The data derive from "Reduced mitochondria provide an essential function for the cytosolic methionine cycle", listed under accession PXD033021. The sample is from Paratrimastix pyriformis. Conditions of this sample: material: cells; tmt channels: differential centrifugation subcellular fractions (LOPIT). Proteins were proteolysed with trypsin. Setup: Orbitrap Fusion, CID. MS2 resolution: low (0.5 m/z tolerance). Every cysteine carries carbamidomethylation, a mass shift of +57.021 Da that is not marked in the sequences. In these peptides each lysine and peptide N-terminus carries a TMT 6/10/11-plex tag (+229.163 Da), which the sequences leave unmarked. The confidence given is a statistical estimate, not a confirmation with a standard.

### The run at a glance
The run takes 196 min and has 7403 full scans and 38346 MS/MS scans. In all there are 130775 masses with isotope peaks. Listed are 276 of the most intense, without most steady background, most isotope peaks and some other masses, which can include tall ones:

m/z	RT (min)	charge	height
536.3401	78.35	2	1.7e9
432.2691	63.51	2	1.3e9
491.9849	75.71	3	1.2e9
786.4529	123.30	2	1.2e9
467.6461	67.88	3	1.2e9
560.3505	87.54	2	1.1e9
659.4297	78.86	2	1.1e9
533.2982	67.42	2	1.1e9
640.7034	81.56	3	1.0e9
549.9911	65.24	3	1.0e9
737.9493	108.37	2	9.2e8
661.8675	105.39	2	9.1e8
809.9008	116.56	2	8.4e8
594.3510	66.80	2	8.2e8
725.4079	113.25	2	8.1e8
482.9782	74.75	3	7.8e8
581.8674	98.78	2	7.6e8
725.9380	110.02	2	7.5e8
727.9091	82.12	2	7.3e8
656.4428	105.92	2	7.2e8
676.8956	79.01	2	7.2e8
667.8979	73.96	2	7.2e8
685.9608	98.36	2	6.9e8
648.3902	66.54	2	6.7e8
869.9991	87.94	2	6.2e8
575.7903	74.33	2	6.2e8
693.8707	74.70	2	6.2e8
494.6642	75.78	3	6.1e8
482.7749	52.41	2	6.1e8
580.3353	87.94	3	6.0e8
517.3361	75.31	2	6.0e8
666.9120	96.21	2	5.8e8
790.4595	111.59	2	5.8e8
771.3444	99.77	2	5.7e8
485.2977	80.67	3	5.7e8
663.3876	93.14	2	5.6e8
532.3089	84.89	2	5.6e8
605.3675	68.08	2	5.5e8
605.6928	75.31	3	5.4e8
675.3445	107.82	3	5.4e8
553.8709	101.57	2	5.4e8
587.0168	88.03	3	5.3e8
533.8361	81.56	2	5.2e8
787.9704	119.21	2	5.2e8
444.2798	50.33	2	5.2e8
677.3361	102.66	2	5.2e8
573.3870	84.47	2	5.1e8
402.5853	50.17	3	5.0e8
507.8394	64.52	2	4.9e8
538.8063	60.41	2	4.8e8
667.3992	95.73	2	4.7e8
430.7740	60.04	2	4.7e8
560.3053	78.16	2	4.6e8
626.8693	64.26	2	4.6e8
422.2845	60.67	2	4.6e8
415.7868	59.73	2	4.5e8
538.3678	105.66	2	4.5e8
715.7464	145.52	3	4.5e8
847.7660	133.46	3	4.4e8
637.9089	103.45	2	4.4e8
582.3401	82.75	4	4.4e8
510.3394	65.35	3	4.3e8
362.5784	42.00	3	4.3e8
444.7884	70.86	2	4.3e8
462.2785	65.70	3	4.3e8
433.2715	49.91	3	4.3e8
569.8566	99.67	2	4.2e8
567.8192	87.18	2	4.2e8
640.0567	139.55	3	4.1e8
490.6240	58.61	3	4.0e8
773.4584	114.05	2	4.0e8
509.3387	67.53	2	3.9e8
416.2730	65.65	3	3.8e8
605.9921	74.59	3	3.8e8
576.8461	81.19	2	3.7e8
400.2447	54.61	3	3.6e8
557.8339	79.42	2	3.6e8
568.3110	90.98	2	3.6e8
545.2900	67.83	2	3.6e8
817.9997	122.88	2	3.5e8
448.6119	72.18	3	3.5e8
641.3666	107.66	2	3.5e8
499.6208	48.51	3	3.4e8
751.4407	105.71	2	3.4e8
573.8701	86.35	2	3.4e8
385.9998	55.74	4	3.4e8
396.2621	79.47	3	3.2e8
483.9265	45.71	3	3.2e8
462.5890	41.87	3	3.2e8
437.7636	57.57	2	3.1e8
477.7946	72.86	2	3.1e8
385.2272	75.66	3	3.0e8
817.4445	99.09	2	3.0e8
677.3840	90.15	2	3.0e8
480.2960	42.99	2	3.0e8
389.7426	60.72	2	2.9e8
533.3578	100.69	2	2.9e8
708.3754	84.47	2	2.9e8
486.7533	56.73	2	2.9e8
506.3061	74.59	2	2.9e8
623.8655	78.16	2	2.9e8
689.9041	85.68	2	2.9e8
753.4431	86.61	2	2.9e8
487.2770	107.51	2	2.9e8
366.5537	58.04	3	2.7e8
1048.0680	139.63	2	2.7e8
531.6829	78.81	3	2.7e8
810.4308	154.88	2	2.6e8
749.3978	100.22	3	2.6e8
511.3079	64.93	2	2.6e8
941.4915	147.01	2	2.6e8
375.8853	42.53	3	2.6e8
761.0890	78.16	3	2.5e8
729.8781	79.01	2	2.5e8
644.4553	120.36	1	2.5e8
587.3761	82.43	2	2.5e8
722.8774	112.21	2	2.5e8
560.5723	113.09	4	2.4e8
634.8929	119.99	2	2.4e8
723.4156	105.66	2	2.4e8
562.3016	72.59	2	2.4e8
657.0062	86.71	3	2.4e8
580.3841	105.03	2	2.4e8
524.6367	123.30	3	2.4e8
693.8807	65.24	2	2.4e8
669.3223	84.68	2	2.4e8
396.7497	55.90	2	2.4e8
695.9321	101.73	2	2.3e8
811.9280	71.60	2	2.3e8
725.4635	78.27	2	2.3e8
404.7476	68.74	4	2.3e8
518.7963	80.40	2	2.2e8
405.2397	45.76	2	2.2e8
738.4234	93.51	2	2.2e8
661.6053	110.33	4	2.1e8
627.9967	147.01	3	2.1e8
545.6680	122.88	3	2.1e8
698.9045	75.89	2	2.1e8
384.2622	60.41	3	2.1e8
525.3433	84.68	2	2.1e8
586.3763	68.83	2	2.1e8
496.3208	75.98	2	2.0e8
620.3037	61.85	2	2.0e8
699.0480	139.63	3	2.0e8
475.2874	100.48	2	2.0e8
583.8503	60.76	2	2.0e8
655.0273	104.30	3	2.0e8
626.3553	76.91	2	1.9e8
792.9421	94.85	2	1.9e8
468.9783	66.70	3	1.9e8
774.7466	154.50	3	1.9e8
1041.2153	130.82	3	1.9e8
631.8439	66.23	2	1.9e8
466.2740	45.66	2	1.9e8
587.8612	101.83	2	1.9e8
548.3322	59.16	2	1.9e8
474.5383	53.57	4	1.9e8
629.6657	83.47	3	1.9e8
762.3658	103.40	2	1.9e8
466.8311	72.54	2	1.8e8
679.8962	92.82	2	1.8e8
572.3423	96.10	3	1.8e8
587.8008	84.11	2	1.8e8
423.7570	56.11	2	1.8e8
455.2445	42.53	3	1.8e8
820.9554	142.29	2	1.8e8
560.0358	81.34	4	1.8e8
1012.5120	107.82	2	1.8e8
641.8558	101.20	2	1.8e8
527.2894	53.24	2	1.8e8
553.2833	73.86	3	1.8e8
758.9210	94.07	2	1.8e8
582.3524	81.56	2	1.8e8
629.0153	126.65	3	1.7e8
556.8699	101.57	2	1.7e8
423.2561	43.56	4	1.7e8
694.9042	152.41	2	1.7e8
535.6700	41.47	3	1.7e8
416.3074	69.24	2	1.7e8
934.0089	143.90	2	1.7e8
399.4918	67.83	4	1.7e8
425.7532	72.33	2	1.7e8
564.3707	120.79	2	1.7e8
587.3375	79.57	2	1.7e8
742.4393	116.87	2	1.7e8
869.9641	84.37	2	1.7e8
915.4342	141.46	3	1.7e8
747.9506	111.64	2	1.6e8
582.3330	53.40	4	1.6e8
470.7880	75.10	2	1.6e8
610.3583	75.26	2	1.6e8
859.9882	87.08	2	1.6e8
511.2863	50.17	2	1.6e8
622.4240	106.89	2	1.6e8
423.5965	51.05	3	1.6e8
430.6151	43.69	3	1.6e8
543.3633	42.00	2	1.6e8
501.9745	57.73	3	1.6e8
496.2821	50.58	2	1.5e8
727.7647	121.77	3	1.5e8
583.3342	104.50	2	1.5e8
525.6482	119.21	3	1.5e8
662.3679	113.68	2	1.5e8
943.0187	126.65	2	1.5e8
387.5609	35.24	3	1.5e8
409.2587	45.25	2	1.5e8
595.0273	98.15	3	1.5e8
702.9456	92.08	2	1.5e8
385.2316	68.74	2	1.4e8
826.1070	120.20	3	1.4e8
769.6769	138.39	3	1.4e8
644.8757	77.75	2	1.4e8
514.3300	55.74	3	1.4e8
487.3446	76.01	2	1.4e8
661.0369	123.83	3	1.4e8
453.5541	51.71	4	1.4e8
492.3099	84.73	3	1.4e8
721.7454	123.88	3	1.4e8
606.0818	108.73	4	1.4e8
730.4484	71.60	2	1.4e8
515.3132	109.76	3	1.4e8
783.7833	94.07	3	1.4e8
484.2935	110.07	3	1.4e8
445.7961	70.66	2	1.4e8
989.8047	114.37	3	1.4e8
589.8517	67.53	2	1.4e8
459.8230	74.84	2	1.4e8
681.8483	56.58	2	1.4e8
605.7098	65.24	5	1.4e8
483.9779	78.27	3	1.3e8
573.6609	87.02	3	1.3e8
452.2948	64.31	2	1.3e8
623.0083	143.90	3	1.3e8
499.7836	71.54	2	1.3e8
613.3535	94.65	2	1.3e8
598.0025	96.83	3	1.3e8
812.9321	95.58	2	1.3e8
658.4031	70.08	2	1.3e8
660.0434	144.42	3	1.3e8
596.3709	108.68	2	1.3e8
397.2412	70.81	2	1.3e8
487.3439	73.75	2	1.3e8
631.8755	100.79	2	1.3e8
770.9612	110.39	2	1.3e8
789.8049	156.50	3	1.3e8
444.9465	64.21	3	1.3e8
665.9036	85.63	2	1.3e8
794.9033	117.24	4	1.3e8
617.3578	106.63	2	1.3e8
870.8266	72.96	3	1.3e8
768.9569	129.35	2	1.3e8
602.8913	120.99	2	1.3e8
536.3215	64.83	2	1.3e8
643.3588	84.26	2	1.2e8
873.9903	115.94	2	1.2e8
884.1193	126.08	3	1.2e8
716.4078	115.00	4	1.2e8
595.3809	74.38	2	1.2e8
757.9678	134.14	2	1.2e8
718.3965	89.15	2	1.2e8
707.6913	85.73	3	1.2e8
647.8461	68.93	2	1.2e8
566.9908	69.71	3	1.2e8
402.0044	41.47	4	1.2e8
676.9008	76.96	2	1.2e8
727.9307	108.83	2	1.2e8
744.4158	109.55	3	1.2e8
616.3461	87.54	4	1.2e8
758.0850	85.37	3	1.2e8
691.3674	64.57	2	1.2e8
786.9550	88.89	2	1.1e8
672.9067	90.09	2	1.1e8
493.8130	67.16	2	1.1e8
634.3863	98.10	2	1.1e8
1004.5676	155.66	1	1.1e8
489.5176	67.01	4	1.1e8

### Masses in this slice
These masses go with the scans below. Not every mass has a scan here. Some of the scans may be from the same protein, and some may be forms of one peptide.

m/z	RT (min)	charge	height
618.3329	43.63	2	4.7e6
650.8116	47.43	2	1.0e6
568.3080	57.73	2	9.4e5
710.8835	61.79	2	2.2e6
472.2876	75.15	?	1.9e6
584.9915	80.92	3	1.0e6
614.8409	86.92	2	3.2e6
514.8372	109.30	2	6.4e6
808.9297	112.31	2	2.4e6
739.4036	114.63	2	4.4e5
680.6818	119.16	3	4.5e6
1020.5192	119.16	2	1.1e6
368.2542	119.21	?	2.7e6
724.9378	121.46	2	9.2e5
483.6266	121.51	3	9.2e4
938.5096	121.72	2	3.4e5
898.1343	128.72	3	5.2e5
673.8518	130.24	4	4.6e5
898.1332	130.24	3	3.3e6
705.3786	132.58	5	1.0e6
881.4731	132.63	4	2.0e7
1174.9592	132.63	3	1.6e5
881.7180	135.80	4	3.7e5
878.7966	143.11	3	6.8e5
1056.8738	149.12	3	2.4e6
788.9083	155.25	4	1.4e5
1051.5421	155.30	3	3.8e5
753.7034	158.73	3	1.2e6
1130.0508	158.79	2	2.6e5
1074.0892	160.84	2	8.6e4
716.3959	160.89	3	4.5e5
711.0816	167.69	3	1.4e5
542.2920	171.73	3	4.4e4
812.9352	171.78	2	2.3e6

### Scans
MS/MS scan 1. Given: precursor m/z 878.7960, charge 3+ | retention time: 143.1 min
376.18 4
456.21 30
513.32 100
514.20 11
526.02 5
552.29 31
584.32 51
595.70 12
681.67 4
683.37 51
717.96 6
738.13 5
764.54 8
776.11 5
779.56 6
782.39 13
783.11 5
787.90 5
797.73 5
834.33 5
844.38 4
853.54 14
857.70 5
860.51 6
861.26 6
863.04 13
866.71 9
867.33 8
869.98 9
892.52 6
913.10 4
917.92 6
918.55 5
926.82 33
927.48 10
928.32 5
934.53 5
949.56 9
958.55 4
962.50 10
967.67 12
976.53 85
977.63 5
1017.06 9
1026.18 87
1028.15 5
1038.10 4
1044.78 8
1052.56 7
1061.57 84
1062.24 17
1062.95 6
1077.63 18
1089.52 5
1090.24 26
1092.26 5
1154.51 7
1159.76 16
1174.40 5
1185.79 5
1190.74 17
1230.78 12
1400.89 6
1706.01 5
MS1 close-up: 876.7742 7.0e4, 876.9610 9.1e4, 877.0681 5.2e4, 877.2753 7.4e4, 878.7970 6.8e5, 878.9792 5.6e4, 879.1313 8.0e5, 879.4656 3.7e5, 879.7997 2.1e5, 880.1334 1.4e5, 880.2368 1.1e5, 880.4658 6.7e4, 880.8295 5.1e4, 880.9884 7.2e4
Best match: PGPAPDQGQLGDLDDFVVAGPALR
Assignment confidence: secure, 99%
Fragment ions: 456.21: y4; 513.32: y5; 584.32: y6; 683.37: y7; 782.39: y8; 1159.76: y11; 779.56: y15++; 1154.51: y23++; 552.29: b4; 892.52: b7; 949.56: b8; 1190.74: b10; 1706.01: b15; 853.54: b15++; 926.82: b16++; 976.53: b17++; 1026.18: b18++; 1061.57: b19++; 1090.24: b20++; 1230.78: b23++; 863.04: y17-H2O++; 844.38: b15-H2O++; 917.92: b16-H2O++; 967.67: b17-H2O++; 1017.06: b18-H2O++; 1052.56: b19-H2O++; 1077.63: b9 or y21++; 514.20: y5 13C

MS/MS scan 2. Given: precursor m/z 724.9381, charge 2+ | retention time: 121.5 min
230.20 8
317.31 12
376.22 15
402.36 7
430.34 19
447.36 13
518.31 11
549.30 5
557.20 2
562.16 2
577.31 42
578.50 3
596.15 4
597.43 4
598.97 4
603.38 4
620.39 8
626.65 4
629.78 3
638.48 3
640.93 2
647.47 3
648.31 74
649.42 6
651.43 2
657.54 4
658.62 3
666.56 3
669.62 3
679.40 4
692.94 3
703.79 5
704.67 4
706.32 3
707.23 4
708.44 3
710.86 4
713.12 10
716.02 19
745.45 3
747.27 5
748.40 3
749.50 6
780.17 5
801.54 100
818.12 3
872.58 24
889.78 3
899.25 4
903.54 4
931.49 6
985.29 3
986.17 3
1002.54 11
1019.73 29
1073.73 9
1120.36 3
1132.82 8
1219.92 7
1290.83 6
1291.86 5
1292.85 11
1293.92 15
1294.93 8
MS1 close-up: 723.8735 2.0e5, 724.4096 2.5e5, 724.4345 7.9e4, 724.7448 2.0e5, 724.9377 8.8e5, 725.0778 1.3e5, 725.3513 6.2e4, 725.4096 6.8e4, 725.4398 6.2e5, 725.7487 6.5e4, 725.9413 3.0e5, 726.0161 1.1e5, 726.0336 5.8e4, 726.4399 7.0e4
Best match: SIFAPWAAK
Assignment confidence: secure, 99%
Fragment ions: 376.22: y1; 447.36: y2; 518.31: y3; 801.54: y5; 872.58: y6; 1019.73: y7; 1132.82: y8; 317.31: b1; 430.34: b2; 577.31: b3; 648.31: b4; 745.45: b5; 931.49: b6; 1002.54: b7; 1073.73: b8; 402.36: a2; 549.30: a3; 903.54: a6; 716.02: prec-H2O++; 578.50: b3 13C; 649.42: b4 13C

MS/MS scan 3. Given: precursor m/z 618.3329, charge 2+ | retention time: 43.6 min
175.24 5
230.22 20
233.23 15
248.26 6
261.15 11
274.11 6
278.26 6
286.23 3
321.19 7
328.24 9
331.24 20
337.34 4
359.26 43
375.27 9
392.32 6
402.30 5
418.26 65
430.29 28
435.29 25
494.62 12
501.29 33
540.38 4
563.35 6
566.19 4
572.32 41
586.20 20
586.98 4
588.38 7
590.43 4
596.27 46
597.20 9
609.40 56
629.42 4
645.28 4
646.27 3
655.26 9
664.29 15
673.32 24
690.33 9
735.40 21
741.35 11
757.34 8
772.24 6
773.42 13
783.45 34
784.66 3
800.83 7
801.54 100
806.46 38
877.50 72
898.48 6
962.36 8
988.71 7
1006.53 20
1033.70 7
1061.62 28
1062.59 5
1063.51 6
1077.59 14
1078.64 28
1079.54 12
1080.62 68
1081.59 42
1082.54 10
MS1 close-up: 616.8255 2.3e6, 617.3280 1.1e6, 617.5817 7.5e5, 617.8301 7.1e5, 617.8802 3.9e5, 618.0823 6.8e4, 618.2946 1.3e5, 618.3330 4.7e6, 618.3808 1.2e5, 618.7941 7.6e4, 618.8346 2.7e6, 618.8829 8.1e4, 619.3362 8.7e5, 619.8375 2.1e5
Best match: EAAATQPYR
Assignment confidence: secure, 99%
Fragment ions: 175.24: y1; 435.29: y3; 563.35: y4; 664.29: y5; 735.40: y6; 806.46: y7; 877.50: y8; 359.26: b1; 430.29: b2; 501.29: b3; 572.32: b4; 673.32: b5; 801.54: b6; 898.48: b7; 1061.62: b8; 321.19: y2-NH3; 418.26: y3-NH3; 783.45: b6-H2O; 331.24: a1; 402.30: a2; 773.42: a6; 609.40: prec-H2O++; 1062.59: b8 13C

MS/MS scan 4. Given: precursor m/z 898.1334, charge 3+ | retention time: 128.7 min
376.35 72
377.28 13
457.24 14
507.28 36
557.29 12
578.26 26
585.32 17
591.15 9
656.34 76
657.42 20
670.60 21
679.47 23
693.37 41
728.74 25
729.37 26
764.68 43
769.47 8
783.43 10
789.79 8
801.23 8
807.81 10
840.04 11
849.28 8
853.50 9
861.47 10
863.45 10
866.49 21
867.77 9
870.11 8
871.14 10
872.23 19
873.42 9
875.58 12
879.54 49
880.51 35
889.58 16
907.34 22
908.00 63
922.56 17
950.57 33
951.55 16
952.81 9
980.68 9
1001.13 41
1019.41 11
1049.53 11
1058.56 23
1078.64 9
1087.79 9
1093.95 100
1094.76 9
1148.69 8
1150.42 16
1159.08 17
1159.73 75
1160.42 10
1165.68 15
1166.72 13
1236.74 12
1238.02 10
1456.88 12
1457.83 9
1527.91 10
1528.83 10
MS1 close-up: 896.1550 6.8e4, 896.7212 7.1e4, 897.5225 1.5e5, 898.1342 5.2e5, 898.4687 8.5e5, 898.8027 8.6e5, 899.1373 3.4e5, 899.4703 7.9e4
Best match: GAVQAPLNTM[Oxidation]EVASQAWDAMK
Assignment confidence: secure, 99%
Fragment ions: 376.35: y1; 507.28: y2; 578.26: y3; 693.37: y4; 879.54: y5; 950.57: y6; 1078.64: y7; 1165.68: y8; 1236.74: y9; 1019.41: y16++; 457.24: b3; 585.32: b4; 656.34: b5; 866.49: b7; 980.68: b8; 679.47: b11++; 1456.88: b12; 729.37: b12++; 1527.91: b13; 764.68: b13++; 807.81: b14++; 872.23: b15++; 907.34: b16++; 1093.95: b19++; 557.29: a4; 1159.08: b20++ or y19-H2O++; 377.28: y1 13C; 657.42: b5 13C; 880.51: y5 13C; 951.55: y6 13C; 1166.72: y8 13C; 1457.83: b12 13C; 1528.83: b13 13C

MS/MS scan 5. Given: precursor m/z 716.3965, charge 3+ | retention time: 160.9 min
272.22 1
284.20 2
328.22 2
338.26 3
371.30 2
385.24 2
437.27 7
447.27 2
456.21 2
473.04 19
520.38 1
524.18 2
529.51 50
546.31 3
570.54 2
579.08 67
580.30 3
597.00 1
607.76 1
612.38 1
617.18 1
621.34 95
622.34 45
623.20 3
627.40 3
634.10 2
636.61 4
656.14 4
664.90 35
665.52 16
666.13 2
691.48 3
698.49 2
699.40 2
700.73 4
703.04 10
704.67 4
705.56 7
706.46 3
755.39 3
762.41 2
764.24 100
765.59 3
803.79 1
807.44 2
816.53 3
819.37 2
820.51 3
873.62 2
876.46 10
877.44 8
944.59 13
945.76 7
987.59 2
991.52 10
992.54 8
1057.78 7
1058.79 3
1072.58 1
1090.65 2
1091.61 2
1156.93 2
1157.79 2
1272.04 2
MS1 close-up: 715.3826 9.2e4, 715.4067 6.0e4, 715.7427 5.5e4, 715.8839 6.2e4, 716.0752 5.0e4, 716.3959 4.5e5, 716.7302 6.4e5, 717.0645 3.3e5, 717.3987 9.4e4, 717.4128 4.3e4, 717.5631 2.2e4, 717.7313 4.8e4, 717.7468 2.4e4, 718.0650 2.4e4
Best match: VATSDLGALVDGVVPWYR
Assignment confidence: secure, 99%
Fragment ions: 338.26: y2; 621.34: y4; 876.46: y7; 991.52: y8; 1090.65: y9; 816.53: b6; 944.59: b8; 473.04: b8++; 1057.78: b9; 529.51: b9++; 579.08: b10++; 636.61: b11++; 664.90: b12++; 764.24: b14++; 627.40: b11-H2O++; 705.56: b13-H2O++; 622.34: y4 13C; 877.44: y7 13C; 945.76: b8 13C; 992.54: y8 13C; 1058.79: b9 13C

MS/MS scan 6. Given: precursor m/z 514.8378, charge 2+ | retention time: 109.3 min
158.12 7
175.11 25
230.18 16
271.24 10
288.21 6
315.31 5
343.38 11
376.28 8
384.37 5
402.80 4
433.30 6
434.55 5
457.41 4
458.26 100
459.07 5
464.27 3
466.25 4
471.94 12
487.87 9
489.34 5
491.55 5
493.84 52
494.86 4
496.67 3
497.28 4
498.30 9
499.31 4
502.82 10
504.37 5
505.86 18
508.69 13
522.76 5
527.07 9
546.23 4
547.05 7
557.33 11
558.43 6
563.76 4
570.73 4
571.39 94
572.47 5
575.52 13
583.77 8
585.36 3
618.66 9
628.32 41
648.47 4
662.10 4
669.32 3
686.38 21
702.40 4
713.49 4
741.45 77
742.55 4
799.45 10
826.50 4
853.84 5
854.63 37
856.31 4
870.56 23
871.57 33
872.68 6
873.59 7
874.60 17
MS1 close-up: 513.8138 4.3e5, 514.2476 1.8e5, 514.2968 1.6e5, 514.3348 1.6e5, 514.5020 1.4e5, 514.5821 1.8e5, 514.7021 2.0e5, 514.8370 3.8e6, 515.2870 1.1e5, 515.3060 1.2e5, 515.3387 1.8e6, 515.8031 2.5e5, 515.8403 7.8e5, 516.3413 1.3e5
Best match: LDVALLR
Assignment confidence: probable, 90%
Fragment ions: 175.11: y1; 288.21: y2; 571.39: y5; 686.38: y6; 343.38: b1; 458.26: b2; 557.33: b3; 628.32: b4; 741.45: b5; 854.63: b6; 158.12: y1-NH3; 271.24: y2-NH3; 315.31: a1; 713.49: a5; 826.50: a6; 505.86: prec-H2O++; 459.07: b2 13C; 572.47: y5 13C; 742.55: b5 13C

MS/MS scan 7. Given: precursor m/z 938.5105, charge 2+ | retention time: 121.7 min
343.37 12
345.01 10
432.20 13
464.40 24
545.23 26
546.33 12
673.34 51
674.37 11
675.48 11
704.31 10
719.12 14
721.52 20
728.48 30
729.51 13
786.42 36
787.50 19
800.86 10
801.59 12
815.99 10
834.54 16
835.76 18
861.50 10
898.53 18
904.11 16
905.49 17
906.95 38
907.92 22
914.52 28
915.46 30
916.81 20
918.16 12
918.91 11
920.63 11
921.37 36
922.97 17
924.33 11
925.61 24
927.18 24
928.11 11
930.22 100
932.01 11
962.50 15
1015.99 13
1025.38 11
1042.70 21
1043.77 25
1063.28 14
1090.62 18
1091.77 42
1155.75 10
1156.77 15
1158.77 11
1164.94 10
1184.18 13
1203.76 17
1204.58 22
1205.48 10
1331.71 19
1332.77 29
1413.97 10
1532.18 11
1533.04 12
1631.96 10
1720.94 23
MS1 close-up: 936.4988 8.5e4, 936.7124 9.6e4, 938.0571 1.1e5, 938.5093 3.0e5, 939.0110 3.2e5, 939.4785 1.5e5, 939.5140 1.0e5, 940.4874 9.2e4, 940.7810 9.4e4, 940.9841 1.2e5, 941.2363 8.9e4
Best match: DSLQIQQIQEAFAR
Assignment confidence: secure, 99%
Fragment ions: 464.40: y4; 721.52: y6; 834.54: y7; 962.50: y8; 1090.62: y9; 1203.76: y10; 1331.71: y11; 345.01: b1; 432.20: b2; 545.23: b3; 673.34: b4; 786.42: b5; 914.52: b6; 1042.70: b7; 1155.75: b8; 704.31: y6-NH3; 546.33: b3 13C; 674.37: b4 13C; 787.50: b5 13C

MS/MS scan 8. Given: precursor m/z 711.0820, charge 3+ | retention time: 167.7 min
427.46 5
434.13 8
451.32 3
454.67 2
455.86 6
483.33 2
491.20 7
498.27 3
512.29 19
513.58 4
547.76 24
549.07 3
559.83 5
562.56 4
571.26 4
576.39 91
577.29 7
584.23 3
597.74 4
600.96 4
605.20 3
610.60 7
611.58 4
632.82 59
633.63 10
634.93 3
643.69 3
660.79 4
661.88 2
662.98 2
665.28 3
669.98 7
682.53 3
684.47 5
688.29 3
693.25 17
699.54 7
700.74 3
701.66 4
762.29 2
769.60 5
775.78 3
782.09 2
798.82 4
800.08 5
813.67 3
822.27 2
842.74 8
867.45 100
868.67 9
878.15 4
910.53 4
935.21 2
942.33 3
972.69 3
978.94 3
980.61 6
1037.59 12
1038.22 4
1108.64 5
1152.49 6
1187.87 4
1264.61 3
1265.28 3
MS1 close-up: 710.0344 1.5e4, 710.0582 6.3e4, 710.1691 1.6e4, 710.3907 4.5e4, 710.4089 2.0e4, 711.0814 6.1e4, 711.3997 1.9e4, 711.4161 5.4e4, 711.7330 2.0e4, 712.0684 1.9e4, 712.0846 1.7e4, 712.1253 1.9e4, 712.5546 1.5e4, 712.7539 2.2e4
Best match: LAPVWGGLAGLPPIIQHY
Assignment confidence: probable, 90%
Fragment ions: 867.45: y7; 980.61: y8; 1037.59: y9; 1108.64: y10; 910.53: b7; 512.29: b8++; 547.76: b9++; 576.39: b10++; 632.82: b11++; 483.33: a3

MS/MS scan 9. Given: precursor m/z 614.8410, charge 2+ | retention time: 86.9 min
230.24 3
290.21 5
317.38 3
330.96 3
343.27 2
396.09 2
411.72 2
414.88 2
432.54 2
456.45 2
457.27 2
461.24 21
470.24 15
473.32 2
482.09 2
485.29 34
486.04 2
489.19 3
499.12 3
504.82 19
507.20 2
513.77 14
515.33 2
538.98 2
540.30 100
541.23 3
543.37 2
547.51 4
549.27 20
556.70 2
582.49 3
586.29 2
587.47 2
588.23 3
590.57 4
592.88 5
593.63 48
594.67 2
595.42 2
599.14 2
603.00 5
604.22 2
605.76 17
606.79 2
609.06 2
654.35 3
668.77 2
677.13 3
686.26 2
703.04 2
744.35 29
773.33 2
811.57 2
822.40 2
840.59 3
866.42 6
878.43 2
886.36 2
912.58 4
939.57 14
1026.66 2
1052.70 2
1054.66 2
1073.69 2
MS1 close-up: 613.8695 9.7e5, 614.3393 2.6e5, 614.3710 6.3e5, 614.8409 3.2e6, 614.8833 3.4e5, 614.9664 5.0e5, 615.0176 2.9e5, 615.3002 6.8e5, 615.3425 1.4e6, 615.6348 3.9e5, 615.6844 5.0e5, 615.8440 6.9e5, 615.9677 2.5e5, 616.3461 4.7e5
Best match: SPAPGGGSVSAL
Assignment confidence: secure, 99%
Fragment ions: 290.21: y3; 590.57: y7; 744.35: y9; 912.58: y11; 317.38: b1; 485.29: b3; 582.49: b4; 840.59: b8; 939.57: b9; 1026.66: b10; 515.33: y6-H2O; 605.76: prec-H2O++

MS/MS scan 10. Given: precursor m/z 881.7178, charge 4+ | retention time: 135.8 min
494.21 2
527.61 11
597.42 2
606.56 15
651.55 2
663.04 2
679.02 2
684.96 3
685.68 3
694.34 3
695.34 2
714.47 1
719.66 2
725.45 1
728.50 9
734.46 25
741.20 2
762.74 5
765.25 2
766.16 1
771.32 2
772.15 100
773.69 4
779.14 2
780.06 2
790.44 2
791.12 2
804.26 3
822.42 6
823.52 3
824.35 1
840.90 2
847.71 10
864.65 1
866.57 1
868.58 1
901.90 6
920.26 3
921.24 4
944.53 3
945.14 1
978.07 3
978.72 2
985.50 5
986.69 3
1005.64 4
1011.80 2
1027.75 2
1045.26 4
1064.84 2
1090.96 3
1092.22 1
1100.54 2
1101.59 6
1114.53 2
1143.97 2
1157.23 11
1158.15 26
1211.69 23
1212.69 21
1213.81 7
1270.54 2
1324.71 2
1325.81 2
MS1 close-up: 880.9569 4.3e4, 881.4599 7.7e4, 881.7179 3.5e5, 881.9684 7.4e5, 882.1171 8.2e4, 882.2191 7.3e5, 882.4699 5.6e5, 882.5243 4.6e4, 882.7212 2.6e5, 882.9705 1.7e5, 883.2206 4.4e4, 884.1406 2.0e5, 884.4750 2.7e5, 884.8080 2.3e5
Best match: IVRPEWKPDFGPATFLPEYGATVTGCR[Deamidated]
Assignment confidence: uncertain, 60%
Other candidates: another sequence or form - uncertain, 40%
Fragment ions: 494.21: y4; 694.34: y6; 765.25: y7; 985.50: y9; 1114.53: y10; 1211.69: y11; 606.56: y11++; 1324.71: y12; 663.04: y12++; 734.46: b15+++; 1157.23: b16++; 772.15: b16+++; 695.34: y6 13C; 766.16: y7 13C; 986.69: y9 13C; 1212.69: y11 13C; 1325.81: y12 13C

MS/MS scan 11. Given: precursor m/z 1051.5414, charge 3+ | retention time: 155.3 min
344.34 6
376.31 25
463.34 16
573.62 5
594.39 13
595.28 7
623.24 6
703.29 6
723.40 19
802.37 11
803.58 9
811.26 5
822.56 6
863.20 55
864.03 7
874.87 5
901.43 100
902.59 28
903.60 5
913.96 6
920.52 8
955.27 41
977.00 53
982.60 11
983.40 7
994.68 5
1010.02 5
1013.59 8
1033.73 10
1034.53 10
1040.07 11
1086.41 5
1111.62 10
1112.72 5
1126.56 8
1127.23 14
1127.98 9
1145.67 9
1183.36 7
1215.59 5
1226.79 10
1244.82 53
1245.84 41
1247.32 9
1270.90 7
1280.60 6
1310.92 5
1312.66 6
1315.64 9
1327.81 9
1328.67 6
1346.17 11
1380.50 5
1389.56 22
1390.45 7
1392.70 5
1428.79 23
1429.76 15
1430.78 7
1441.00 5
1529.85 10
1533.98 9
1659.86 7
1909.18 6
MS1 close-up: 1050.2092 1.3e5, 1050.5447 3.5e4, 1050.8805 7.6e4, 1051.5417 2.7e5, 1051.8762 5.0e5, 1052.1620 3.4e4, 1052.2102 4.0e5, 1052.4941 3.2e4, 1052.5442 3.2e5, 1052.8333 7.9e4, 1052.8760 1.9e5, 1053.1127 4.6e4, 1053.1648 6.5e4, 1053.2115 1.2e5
Best match: MGAVDVVPFVPVANVTTDECVEMSK
Assignment confidence: secure, 99%
Fragment ions: 376.31: y1; 463.34: y2; 594.39: y3; 723.40: y4; 822.56: y5; 982.60: y6; 1111.62: y7; 1327.81: y9; 1428.79: y10; 955.27: y15++; 1126.56: y18++; 703.29: b5; 802.37: b6; 901.43: b7; 1145.67: b9; 1244.82: b10; 1441.00: b12; 863.20: b15++; 1086.41: b19++; 1215.59: b21++; 1389.56: b24++; 1226.79: y8 or b10-H2O; 902.59: b7 13C; 1112.72: y7 13C; 1245.84: b10 13C; 1328.67: y9 13C; 1429.76: y10 13C

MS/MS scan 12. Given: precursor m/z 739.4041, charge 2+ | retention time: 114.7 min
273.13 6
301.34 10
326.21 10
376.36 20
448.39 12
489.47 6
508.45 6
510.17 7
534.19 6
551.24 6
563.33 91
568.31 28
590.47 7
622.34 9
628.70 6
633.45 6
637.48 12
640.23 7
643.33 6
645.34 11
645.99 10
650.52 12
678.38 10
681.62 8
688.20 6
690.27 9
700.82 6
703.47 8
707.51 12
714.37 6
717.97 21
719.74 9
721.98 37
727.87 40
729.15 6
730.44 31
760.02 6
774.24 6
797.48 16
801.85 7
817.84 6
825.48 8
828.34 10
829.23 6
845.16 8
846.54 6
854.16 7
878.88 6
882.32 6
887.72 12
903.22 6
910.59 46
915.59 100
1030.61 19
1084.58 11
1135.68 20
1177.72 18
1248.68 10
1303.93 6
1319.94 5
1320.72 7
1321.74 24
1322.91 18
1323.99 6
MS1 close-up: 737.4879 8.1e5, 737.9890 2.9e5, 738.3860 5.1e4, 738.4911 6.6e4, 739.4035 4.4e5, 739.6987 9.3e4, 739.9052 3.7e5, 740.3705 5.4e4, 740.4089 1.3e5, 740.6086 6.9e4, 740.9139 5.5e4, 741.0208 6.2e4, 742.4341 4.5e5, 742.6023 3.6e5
Best match: AFDSFLPQPAR
Assignment confidence: secure, 99%
Fragment ions: 568.31: y5; 681.62: y6; 915.59: y8; 1030.61: y9; 1177.72: y10; 301.34: b1; 448.39: b2; 563.33: b3; 650.52: b4; 797.48: b5; 910.59: b6; 1135.68: b8; 326.21: y3-NH3; 622.34: a4; 730.44: prec-H2O++

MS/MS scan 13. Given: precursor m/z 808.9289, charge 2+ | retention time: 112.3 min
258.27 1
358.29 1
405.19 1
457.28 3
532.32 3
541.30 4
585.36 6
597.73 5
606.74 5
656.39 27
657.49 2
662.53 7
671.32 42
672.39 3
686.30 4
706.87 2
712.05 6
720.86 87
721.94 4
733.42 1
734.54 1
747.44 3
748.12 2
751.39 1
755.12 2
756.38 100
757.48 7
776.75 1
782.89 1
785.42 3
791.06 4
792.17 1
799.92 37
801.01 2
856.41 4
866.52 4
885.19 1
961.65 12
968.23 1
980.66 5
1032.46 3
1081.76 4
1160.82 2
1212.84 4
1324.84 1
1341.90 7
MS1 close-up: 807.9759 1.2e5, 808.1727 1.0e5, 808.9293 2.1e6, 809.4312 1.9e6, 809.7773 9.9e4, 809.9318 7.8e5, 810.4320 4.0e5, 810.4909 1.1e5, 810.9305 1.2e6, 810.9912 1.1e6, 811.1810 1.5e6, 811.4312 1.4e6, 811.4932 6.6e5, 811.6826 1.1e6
Relative to scan 4, this peptide measures about 1075.54 Da lighter. The peaks in common include that scan's b3, b4, b5, b7 and b8.
Best match: GAVQAPLNTMEVAS
Assignment confidence: secure, 99%
Fragment ions: 405.19: y4; 961.65: y9; 1032.46: y10; 1160.82: y11; 457.28: b3; 585.36: b4; 656.39: b5; 866.52: b7; 980.66: b8; 1081.76: b9; 1212.84: b10; 1341.90: b11; 733.42: y7-H2O; 799.92: prec-H2O++; 657.49: b5 13C

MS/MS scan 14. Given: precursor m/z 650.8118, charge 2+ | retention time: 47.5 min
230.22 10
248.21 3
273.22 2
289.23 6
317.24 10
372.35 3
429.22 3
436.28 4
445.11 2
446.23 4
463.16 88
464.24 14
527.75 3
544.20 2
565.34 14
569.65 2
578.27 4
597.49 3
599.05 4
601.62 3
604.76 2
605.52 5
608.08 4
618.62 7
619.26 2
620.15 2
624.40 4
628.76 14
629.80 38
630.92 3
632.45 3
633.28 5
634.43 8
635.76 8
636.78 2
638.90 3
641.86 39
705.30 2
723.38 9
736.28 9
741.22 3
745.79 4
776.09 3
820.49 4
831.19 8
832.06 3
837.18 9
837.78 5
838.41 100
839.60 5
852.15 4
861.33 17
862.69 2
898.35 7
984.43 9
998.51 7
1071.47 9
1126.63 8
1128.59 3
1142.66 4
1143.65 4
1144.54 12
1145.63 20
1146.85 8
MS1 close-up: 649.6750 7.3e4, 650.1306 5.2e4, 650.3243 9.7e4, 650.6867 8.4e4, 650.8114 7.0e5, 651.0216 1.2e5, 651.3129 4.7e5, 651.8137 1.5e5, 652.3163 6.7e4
Best match: SFTSADCQR
Assignment confidence: secure, 99%
Fragment ions: 463.16: y3; 578.27: y4; 736.28: y6; 837.18: y7; 984.43: y8; 317.24: b1; 464.24: b2; 565.34: b3; 723.38: b5; 838.41: b6; 998.51: b7; 1126.63: b8; 445.11: y3-H2O; 634.43: b4-H2O; 705.30: b5-H2O; 820.49: b6-H2O; 289.23: a1; 436.28: a2; 641.86: prec-H2O++; 839.60: b6 13C

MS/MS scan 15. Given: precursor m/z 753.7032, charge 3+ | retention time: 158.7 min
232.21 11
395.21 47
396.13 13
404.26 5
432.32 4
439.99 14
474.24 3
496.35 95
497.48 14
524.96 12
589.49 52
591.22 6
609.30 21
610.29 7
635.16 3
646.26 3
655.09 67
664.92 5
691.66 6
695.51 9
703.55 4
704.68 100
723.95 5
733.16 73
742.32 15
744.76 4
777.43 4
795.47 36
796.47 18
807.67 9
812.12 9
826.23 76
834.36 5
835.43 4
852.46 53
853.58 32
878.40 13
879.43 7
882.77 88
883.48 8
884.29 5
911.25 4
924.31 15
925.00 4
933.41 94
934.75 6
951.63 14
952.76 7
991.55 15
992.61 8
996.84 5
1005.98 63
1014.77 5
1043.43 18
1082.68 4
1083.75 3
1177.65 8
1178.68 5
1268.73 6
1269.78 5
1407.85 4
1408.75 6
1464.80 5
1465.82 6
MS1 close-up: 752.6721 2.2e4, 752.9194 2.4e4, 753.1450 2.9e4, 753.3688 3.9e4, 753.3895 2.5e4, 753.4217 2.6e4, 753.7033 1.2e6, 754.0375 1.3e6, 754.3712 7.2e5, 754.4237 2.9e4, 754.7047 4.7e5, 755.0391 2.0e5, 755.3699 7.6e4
Best match: MASCGAALGEMVGWLTYGR
Assignment confidence: secure, 99%
Fragment ions: 232.21: y2; 395.21: y3; 496.35: y4; 609.30: y5; 795.47: y6; 852.46: y7; 951.63: y8; 1082.68: y9; 1268.73: y11; 691.66: y12++; 432.32: b2; 878.40: b7; 439.99: b7++; 991.55: b8; 524.96: b9++; 1177.65: b10; 589.49: b10++; 655.09: b11++; 704.68: b12++; 1464.80: b13; 733.16: b13++; 826.23: b14++; 882.77: b15++; 933.41: b16++; 1043.43: b18++; 777.43: y6-H2O; 695.51: b12-H2O++; 723.95: b13-H2O++; 404.26: a2; 396.13: y3 13C; 497.48: y4 13C; 610.29: y5 13C; 796.47: y6 13C; 853.58: y7 13C; 879.43: b7 13C; 952.76: y8 13C; 992.61: b8 13C; 1083.75: y9 13C; 1178.68: b10 13C; 1269.78: y11 13C; 1465.82: b13 13C

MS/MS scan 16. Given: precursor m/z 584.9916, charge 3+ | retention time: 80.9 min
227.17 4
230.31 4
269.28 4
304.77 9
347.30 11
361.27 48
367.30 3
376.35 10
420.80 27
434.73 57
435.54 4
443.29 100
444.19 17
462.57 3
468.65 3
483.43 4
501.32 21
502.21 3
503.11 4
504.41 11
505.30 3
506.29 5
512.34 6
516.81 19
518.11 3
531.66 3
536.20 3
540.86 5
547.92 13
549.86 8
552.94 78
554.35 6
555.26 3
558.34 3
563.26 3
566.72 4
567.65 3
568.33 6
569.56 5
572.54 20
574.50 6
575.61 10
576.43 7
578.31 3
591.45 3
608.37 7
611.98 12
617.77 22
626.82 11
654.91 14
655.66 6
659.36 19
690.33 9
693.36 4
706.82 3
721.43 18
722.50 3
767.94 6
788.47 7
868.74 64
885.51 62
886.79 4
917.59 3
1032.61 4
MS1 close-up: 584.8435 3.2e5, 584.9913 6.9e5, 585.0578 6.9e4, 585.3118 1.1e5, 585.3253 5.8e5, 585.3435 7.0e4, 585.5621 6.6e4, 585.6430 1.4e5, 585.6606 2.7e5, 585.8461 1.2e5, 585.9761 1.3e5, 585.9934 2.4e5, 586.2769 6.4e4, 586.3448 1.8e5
Best match: LHGALFPESAGPATR
Assignment confidence: secure, 99%
Fragment ions: 347.30: y3; 501.32: y5; 572.54: y6; 659.36: y7; 788.47: y8; 885.51: y9; 443.29: y9++; 1032.61: y10; 516.81: y10++; 608.37: b4; 304.77: b4++; 721.43: b5; 361.27: b5++; 868.74: b6; 547.92: b8++; 626.82: b10++; 655.66: b11++; 554.35: y6-H2O; 502.21: y5 13C; 555.26: y6-H2O 13C; 722.50: b5 13C

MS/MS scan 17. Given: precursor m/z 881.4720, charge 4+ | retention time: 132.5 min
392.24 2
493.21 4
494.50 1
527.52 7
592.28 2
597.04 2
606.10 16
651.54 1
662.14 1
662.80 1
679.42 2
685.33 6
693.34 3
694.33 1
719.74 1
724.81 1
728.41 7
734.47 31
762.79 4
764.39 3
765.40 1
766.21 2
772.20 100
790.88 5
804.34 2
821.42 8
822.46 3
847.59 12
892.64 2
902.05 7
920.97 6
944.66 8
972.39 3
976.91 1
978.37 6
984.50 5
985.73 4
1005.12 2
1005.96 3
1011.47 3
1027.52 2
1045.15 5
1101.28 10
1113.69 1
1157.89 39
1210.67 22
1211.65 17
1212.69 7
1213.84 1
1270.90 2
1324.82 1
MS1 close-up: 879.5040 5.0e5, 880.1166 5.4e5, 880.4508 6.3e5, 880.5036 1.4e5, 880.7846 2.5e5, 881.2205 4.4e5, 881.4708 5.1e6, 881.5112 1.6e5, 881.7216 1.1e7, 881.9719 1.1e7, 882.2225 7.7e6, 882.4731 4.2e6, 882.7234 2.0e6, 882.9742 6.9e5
Best match: IVRPEWKPDFGPATFLPEYGATVTGCR
Assignment confidence: secure, 99%
Fragment ions: 392.24: y3; 493.21: y4; 693.34: y6; 764.39: y7; 821.42: y8; 984.50: y9; 1210.67: y11; 606.10: y11++; 972.39: y18++; 734.47: b15+++; 772.20: b16+++; 847.59: b18+++; 944.66: b21+++; 694.33: y6 13C; 765.40: y7 13C; 822.46: y8 13C; 1211.65: y11 13C

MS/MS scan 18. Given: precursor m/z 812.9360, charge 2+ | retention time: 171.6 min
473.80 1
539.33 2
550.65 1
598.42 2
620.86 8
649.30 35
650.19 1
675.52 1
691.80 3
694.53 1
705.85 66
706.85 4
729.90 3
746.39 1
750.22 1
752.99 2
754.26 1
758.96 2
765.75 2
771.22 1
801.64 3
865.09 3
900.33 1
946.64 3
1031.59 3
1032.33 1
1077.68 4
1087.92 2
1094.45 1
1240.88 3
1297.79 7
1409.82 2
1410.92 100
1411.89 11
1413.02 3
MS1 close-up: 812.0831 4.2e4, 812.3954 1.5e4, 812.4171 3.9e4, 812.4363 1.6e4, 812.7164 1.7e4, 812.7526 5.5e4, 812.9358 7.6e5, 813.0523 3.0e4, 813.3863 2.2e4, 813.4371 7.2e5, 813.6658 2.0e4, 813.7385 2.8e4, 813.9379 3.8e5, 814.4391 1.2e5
Best match: FGQLAAEMYGIPV
Assignment confidence: secure, 99%
Fragment ions: 675.52: b4; 946.64: b7; 1077.68: b8; 1240.88: b9; 1297.79: b10; 1410.92: b11; 1411.89: b11 13C

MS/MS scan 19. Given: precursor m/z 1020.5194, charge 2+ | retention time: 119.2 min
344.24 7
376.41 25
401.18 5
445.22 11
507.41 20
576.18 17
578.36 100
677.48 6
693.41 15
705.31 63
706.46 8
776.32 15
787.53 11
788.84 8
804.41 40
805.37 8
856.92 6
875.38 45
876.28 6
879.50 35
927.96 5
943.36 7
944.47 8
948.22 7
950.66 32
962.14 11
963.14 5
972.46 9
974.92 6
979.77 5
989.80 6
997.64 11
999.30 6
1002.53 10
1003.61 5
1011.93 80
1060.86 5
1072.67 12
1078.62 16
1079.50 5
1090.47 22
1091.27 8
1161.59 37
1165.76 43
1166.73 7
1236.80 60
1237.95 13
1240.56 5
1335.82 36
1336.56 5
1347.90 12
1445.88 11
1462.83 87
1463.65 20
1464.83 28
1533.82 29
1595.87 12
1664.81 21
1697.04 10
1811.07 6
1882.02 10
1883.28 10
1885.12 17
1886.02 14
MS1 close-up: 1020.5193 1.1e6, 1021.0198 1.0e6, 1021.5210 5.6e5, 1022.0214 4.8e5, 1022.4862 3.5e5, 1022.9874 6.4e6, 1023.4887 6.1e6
Relative to scan 4, the neutral mass is about 652.35 Da lighter. Shared peaks include scan 4's y2, y3, y4, y5, y6, y7, y8 and y9. Moved by the same mass: that scan's b12 to 804.41 (b5 here), b13 to 875.38 (b6 here).
Best match: NTMEVASQAWDAMK
Assignment confidence: secure, 99%
Fragment ions: 376.41: y1; 507.41: y2; 578.36: y3; 693.41: y4; 879.50: y5; 950.66: y6; 1078.62: y7; 1165.76: y8; 1236.80: y9; 1335.82: y10; 1464.83: y11; 1595.87: y12; 1697.04: y13; 344.24: b1; 445.22: b2; 576.18: b3; 705.31: b4; 804.41: b5; 875.38: b6; 1090.47: b8; 1161.59: b9; 1347.90: b10; 1462.83: b11; 1533.82: b12; 1664.81: b13; 787.53: b5-NH3; 944.47: b7-H2O; 1072.67: b8-H2O; 1445.88: b11-NH3; 677.48: a4; 776.32: a5; 1011.93: prec-H2O++; 706.46: b4 13C; 805.37: b5 13C; 876.28: b6 13C; 1079.50: y7 13C; 1091.27: b8 13C; 1166.73: y8 13C; 1237.95: y9 13C; 1463.65: b11 13C

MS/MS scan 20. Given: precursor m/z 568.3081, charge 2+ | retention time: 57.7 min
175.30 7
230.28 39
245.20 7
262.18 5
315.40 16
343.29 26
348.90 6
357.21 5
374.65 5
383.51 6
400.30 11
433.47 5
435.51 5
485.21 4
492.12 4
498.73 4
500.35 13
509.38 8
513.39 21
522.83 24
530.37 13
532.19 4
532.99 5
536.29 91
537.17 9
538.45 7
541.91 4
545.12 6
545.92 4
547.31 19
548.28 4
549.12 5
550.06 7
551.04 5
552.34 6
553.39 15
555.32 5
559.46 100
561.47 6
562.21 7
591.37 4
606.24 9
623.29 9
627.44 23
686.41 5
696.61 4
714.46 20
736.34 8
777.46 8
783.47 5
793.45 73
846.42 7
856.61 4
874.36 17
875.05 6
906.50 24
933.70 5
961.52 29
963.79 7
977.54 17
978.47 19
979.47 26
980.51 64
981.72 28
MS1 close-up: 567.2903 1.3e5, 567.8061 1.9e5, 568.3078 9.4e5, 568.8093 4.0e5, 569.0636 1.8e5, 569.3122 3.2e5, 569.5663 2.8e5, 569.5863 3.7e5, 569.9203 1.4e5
Best match: LGLNSCSR
Assignment confidence: secure, 99%
Fragment ions: 175.30: y1; 262.18: y2; 509.38: y4; 623.29: y5; 736.34: y6; 793.45: y7; 343.29: b1; 400.30: b2; 513.39: b3; 627.44: b4; 714.46: b5; 874.36: b6; 961.52: b7; 245.20: y2-NH3; 492.12: y4-NH3; 606.24: y5-NH3; 315.40: a1; 559.46: prec-H2O++

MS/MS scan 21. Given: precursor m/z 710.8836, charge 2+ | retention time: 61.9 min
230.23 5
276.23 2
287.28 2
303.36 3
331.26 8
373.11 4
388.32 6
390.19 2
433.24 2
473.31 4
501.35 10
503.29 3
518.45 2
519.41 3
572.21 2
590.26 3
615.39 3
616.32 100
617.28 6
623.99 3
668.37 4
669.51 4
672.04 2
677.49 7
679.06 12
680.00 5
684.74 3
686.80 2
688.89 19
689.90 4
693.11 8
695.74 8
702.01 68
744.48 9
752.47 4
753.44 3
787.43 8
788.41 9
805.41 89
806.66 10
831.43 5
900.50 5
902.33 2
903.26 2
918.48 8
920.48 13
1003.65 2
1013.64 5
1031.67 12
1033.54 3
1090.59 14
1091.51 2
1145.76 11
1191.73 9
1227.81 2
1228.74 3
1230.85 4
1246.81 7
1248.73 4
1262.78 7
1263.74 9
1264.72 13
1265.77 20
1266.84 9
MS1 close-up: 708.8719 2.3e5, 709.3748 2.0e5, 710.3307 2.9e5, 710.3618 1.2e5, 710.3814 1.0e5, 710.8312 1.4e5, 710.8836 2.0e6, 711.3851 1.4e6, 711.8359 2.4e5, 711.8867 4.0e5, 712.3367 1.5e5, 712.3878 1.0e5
Best match: TGLDQSSLNTR
Assignment confidence: secure, 99%
Fragment ions: 276.23: y2; 390.19: y3; 503.29: y4; 677.49: y6; 805.41: y7; 920.48: y8; 1033.54: y9; 1090.59: y10; 331.26: b1; 388.32: b2; 501.35: b3; 616.32: b4; 744.48: b5; 831.43: b6; 918.48: b7; 1031.67: b8; 1145.76: b9; 1246.81: b10; 787.43: y7-H2O; 788.41: y7-NH3; 900.50: b7-H2O; 1013.64: b8-H2O; 1228.74: b10-H2O; 303.36: a1; 473.31: a3; 1003.65: a8; 702.01: prec-H2O++; 617.28: b4 13C; 1091.51: y10 13C

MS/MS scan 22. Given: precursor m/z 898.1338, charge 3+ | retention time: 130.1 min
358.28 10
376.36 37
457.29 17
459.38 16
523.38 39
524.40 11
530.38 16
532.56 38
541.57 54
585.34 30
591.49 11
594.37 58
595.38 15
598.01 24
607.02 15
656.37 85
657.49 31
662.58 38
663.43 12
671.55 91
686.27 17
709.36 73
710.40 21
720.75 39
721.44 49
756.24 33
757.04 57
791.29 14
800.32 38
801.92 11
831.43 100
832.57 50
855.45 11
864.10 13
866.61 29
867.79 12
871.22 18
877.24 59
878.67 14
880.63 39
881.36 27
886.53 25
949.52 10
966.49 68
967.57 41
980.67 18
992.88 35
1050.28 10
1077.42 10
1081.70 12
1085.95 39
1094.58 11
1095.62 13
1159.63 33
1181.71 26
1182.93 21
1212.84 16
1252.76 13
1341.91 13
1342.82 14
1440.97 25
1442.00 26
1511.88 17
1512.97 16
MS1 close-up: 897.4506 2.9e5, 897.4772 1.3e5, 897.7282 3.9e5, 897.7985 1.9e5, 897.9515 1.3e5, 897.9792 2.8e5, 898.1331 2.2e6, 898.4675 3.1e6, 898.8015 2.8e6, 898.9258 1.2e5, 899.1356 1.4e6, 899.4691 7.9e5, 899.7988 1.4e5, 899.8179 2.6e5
The same precursor as scan 4. A modification may sit on another residue here, which would move the fragments between the two sites. Shared peaks include that scan's b3, b4, b5, b7, b8 and y1.
Best match: GAVQAPLNTMEVASQAWDAM[Oxidation]K
Assignment confidence: secure, 99%
Fragment ions: 376.36: y1; 523.38: y2; 594.37: y3; 709.36: y4; 966.49: y6; 1094.58: y7; 1181.71: y8; 591.49: y8++; 1252.76: y9; 457.29: b3; 585.34: b4; 656.37: b5; 866.61: b7; 980.67: b8; 1081.70: b9; 607.02: b10++; 671.55: b11++; 720.75: b12++; 1511.88: b13; 756.24: b13++; 800.32: b14++; 864.10: b15++; 992.88: b17++; 1050.28: b18++; 1085.95: b19++; 949.52: y6-NH3; 598.01: b10-H2O++; 662.58: b11-H2O++; 358.28: b2 or y1-H2O; 524.40: y2 13C; 595.38: y3 13C; 657.49: b5 13C; 710.40: y4 13C; 867.79: b7 13C; 967.57: y6 13C; 1512.97: b13 13C

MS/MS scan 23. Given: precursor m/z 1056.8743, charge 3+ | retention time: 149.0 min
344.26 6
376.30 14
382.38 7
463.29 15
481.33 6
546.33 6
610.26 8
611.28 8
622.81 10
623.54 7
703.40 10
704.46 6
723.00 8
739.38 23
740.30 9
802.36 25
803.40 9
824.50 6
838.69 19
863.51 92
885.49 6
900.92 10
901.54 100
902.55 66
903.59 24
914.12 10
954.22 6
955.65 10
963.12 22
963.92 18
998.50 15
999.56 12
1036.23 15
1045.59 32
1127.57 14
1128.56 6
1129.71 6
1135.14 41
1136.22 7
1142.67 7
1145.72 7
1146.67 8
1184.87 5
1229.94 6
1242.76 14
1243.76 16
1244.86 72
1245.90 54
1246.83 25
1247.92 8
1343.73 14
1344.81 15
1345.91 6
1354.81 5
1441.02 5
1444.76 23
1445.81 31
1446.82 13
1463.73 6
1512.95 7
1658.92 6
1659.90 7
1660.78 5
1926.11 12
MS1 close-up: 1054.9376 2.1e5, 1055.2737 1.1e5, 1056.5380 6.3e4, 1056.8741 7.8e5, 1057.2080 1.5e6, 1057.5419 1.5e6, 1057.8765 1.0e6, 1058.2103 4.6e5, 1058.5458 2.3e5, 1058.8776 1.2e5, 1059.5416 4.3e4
Against scan 11, this peptide measures about 16.00 Da heavier. The peaks in common include scan 11's b5, b6, b7, b9, b10, b12, y1 and y2. Shifted by that mass: scan 11's y3 to 610.26, y4 to 739.38, y5 to 838.69, y7 to 1127.57, y9 to 1343.73.
Best match: MGAVDVVPFVPVANVTTDECVEM[Oxidation]SK
Assignment confidence: secure, 99%
Fragment ions: 376.30: y1; 463.29: y2; 610.26: y3; 739.38: y4; 838.69: y5; 1127.57: y7; 1242.76: y8; 1343.73: y9; 1444.76: y10; 723.00: y10++; 963.12: y15++; 703.40: b5; 802.36: b6; 901.54: b7; 1145.72: b9; 1244.86: b10; 622.81: b10++; 1441.02: b12; 954.22: y15-H2O++; 1344.81: b23-H2O++; 998.50: y6 or b8; 704.46: b5 13C; 740.30: y4 13C; 803.40: b6 13C; 902.55: b7 13C; 1128.56: y7 13C; 1245.90: b10 13C

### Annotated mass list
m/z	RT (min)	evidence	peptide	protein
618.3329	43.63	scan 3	EAAATQPYR	Formimidoyltransferase-cyclodeaminase (A0ABQ8U6W1)
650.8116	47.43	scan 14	SFTSADCQR	Non-specific serine/threonine protein kinase (A0ABQ8UD23)
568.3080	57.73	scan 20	LGLNSCSR	Formimidoyltransferase-cyclodeaminase (A0ABQ8U6W1)
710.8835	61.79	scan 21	TGLDQSSLNTR	Non-specific serine/threonine protein kinase (A0ABQ8UD23)
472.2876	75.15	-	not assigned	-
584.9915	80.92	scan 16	LHGALFPESAGPATR	Transcriptional repressor TCF25 (A0ABQ8UMW5)
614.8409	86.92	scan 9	SPAPGGGSVSAL	Formimidoyltransferase-cyclodeaminase (A0ABQ8U6W1)
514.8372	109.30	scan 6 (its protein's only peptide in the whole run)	LDVALLR	alpha-amylase (A0ABQ8U9J2) (rests on one peptide)
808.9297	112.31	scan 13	GAVQAPLNTMEVAS	Formimidoyltransferase-cyclodeaminase (A0ABQ8U6W1)
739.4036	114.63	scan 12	AFDSFLPQPAR	Calponin-homology (CH) domain-containing protein (A0ABQ8UIQ5)
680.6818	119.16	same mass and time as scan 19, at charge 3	NTMEVASQAWDAMK	Formimidoyltransferase-cyclodeaminase (A0ABQ8U6W1)
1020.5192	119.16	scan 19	NTMEVASQAWDAMK	Formimidoyltransferase-cyclodeaminase (A0ABQ8U6W1)
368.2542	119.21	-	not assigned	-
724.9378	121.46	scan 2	SIFAPWAAK	Non-specific serine/threonine protein kinase (A0ABQ8UD23)
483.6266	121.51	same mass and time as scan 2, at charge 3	SIFAPWAAK	Non-specific serine/threonine protein kinase (A0ABQ8UD23)
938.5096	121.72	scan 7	DSLQIQQIQEAFAR	Calponin-homology (CH) domain-containing protein (A0ABQ8UIQ5)
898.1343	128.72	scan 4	GAVQAPLNTM[Oxidation]EVASQAWDAMK	Formimidoyltransferase-cyclodeaminase (A0ABQ8U6W1)
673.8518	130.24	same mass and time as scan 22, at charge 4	GAVQAPLNTMEVASQAWDAM[Oxidation]K	Formimidoyltransferase-cyclodeaminase (A0ABQ8U6W1)
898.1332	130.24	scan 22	GAVQAPLNTMEVASQAWDAM[Oxidation]K	Formimidoyltransferase-cyclodeaminase (A0ABQ8U6W1)
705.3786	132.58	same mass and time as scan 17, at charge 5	IVRPEWKPDFGPATFLPEYGATVTGCR	Formimidoyltransferase-cyclodeaminase (A0ABQ8U6W1)
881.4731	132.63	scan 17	IVRPEWKPDFGPATFLPEYGATVTGCR	Formimidoyltransferase-cyclodeaminase (A0ABQ8U6W1)
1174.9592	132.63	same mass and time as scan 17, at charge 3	IVRPEWKPDFGPATFLPEYGATVTGCR	Formimidoyltransferase-cyclodeaminase (A0ABQ8U6W1)
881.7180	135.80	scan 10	IVRPEWKPDFGPATFLPEYGATVTGCR[Deamidated] (uncertain)	Formimidoyltransferase-cyclodeaminase (A0ABQ8U6W1), if the peptide is right
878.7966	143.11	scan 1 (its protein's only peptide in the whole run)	PGPAPDQGQLGDLDDFVVAGPALR	G-patch domain-containing protein (A0ABQ8UZT8) (rests on one peptide)
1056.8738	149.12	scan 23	MGAVDVVPFVPVANVTTDECVEM[Oxidation]SK	Formimidoyltransferase-cyclodeaminase (A0ABQ8U6W1)
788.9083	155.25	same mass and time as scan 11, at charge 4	MGAVDVVPFVPVANVTTDECVEMSK	Formimidoyltransferase-cyclodeaminase (A0ABQ8U6W1)
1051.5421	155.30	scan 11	MGAVDVVPFVPVANVTTDECVEMSK	Formimidoyltransferase-cyclodeaminase (A0ABQ8U6W1)
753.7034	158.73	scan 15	MASCGAALGEMVGWLTYGR	Formimidoyltransferase-cyclodeaminase (A0ABQ8U6W1)
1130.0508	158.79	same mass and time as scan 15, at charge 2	MASCGAALGEMVGWLTYGR	Formimidoyltransferase-cyclodeaminase (A0ABQ8U6W1)
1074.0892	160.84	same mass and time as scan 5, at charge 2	VATSDLGALVDGVVPWYR	Non-specific serine/threonine protein kinase (A0ABQ8UD23)
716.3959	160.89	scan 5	VATSDLGALVDGVVPWYR	Non-specific serine/threonine protein kinase (A0ABQ8UD23)
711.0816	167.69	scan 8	LAPVWGGLAGLPPIIQHY	Transcriptional repressor TCF25 (A0ABQ8UMW5)
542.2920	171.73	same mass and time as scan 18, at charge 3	FGQLAAEMYGIPV	Formimidoyltransferase-cyclodeaminase (A0ABQ8U6W1)
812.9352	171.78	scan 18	FGQLAAEMYGIPV	Formimidoyltransferase-cyclodeaminase (A0ABQ8U6W1)

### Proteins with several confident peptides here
- Scans 2, 5, 14 and 21: 4 peptides of Non-specific serine/threonine protein kinase (PAPYR_10466, A0ABQ8UD23). These scans cover residues 98-106, 753-770, 1542-1552 and 1571-1579 of its 2366 residues.
- Scans 3, 4, 9, 11, 13, 15, 17, 18, 19, 20, 22 and 23: 10 peptides of Formimidoyltransferase-cyclodeaminase (PAPYR_10839, A0ABQ8U6W1). These scans cover residues 85-109, 111-123, 127-135, 153-179, 307-314, 348-378 and 438-458 of its 540 residues. Scan 10 may belong here too.
- Scans 7 and 12: 2 peptides of Calponin-homology (CH) domain-containing protein (PAPYR_7456, A0ABQ8UIQ5). These scans cover residues 66-79 and 169-179 of its 363 residues.
- Scans 8 and 16: 2 peptides of Transcriptional repressor TCF25 (PAPYR_4218, A0ABQ8UMW5). These scans cover residues 653-667 and 799-816 of its 889 residues.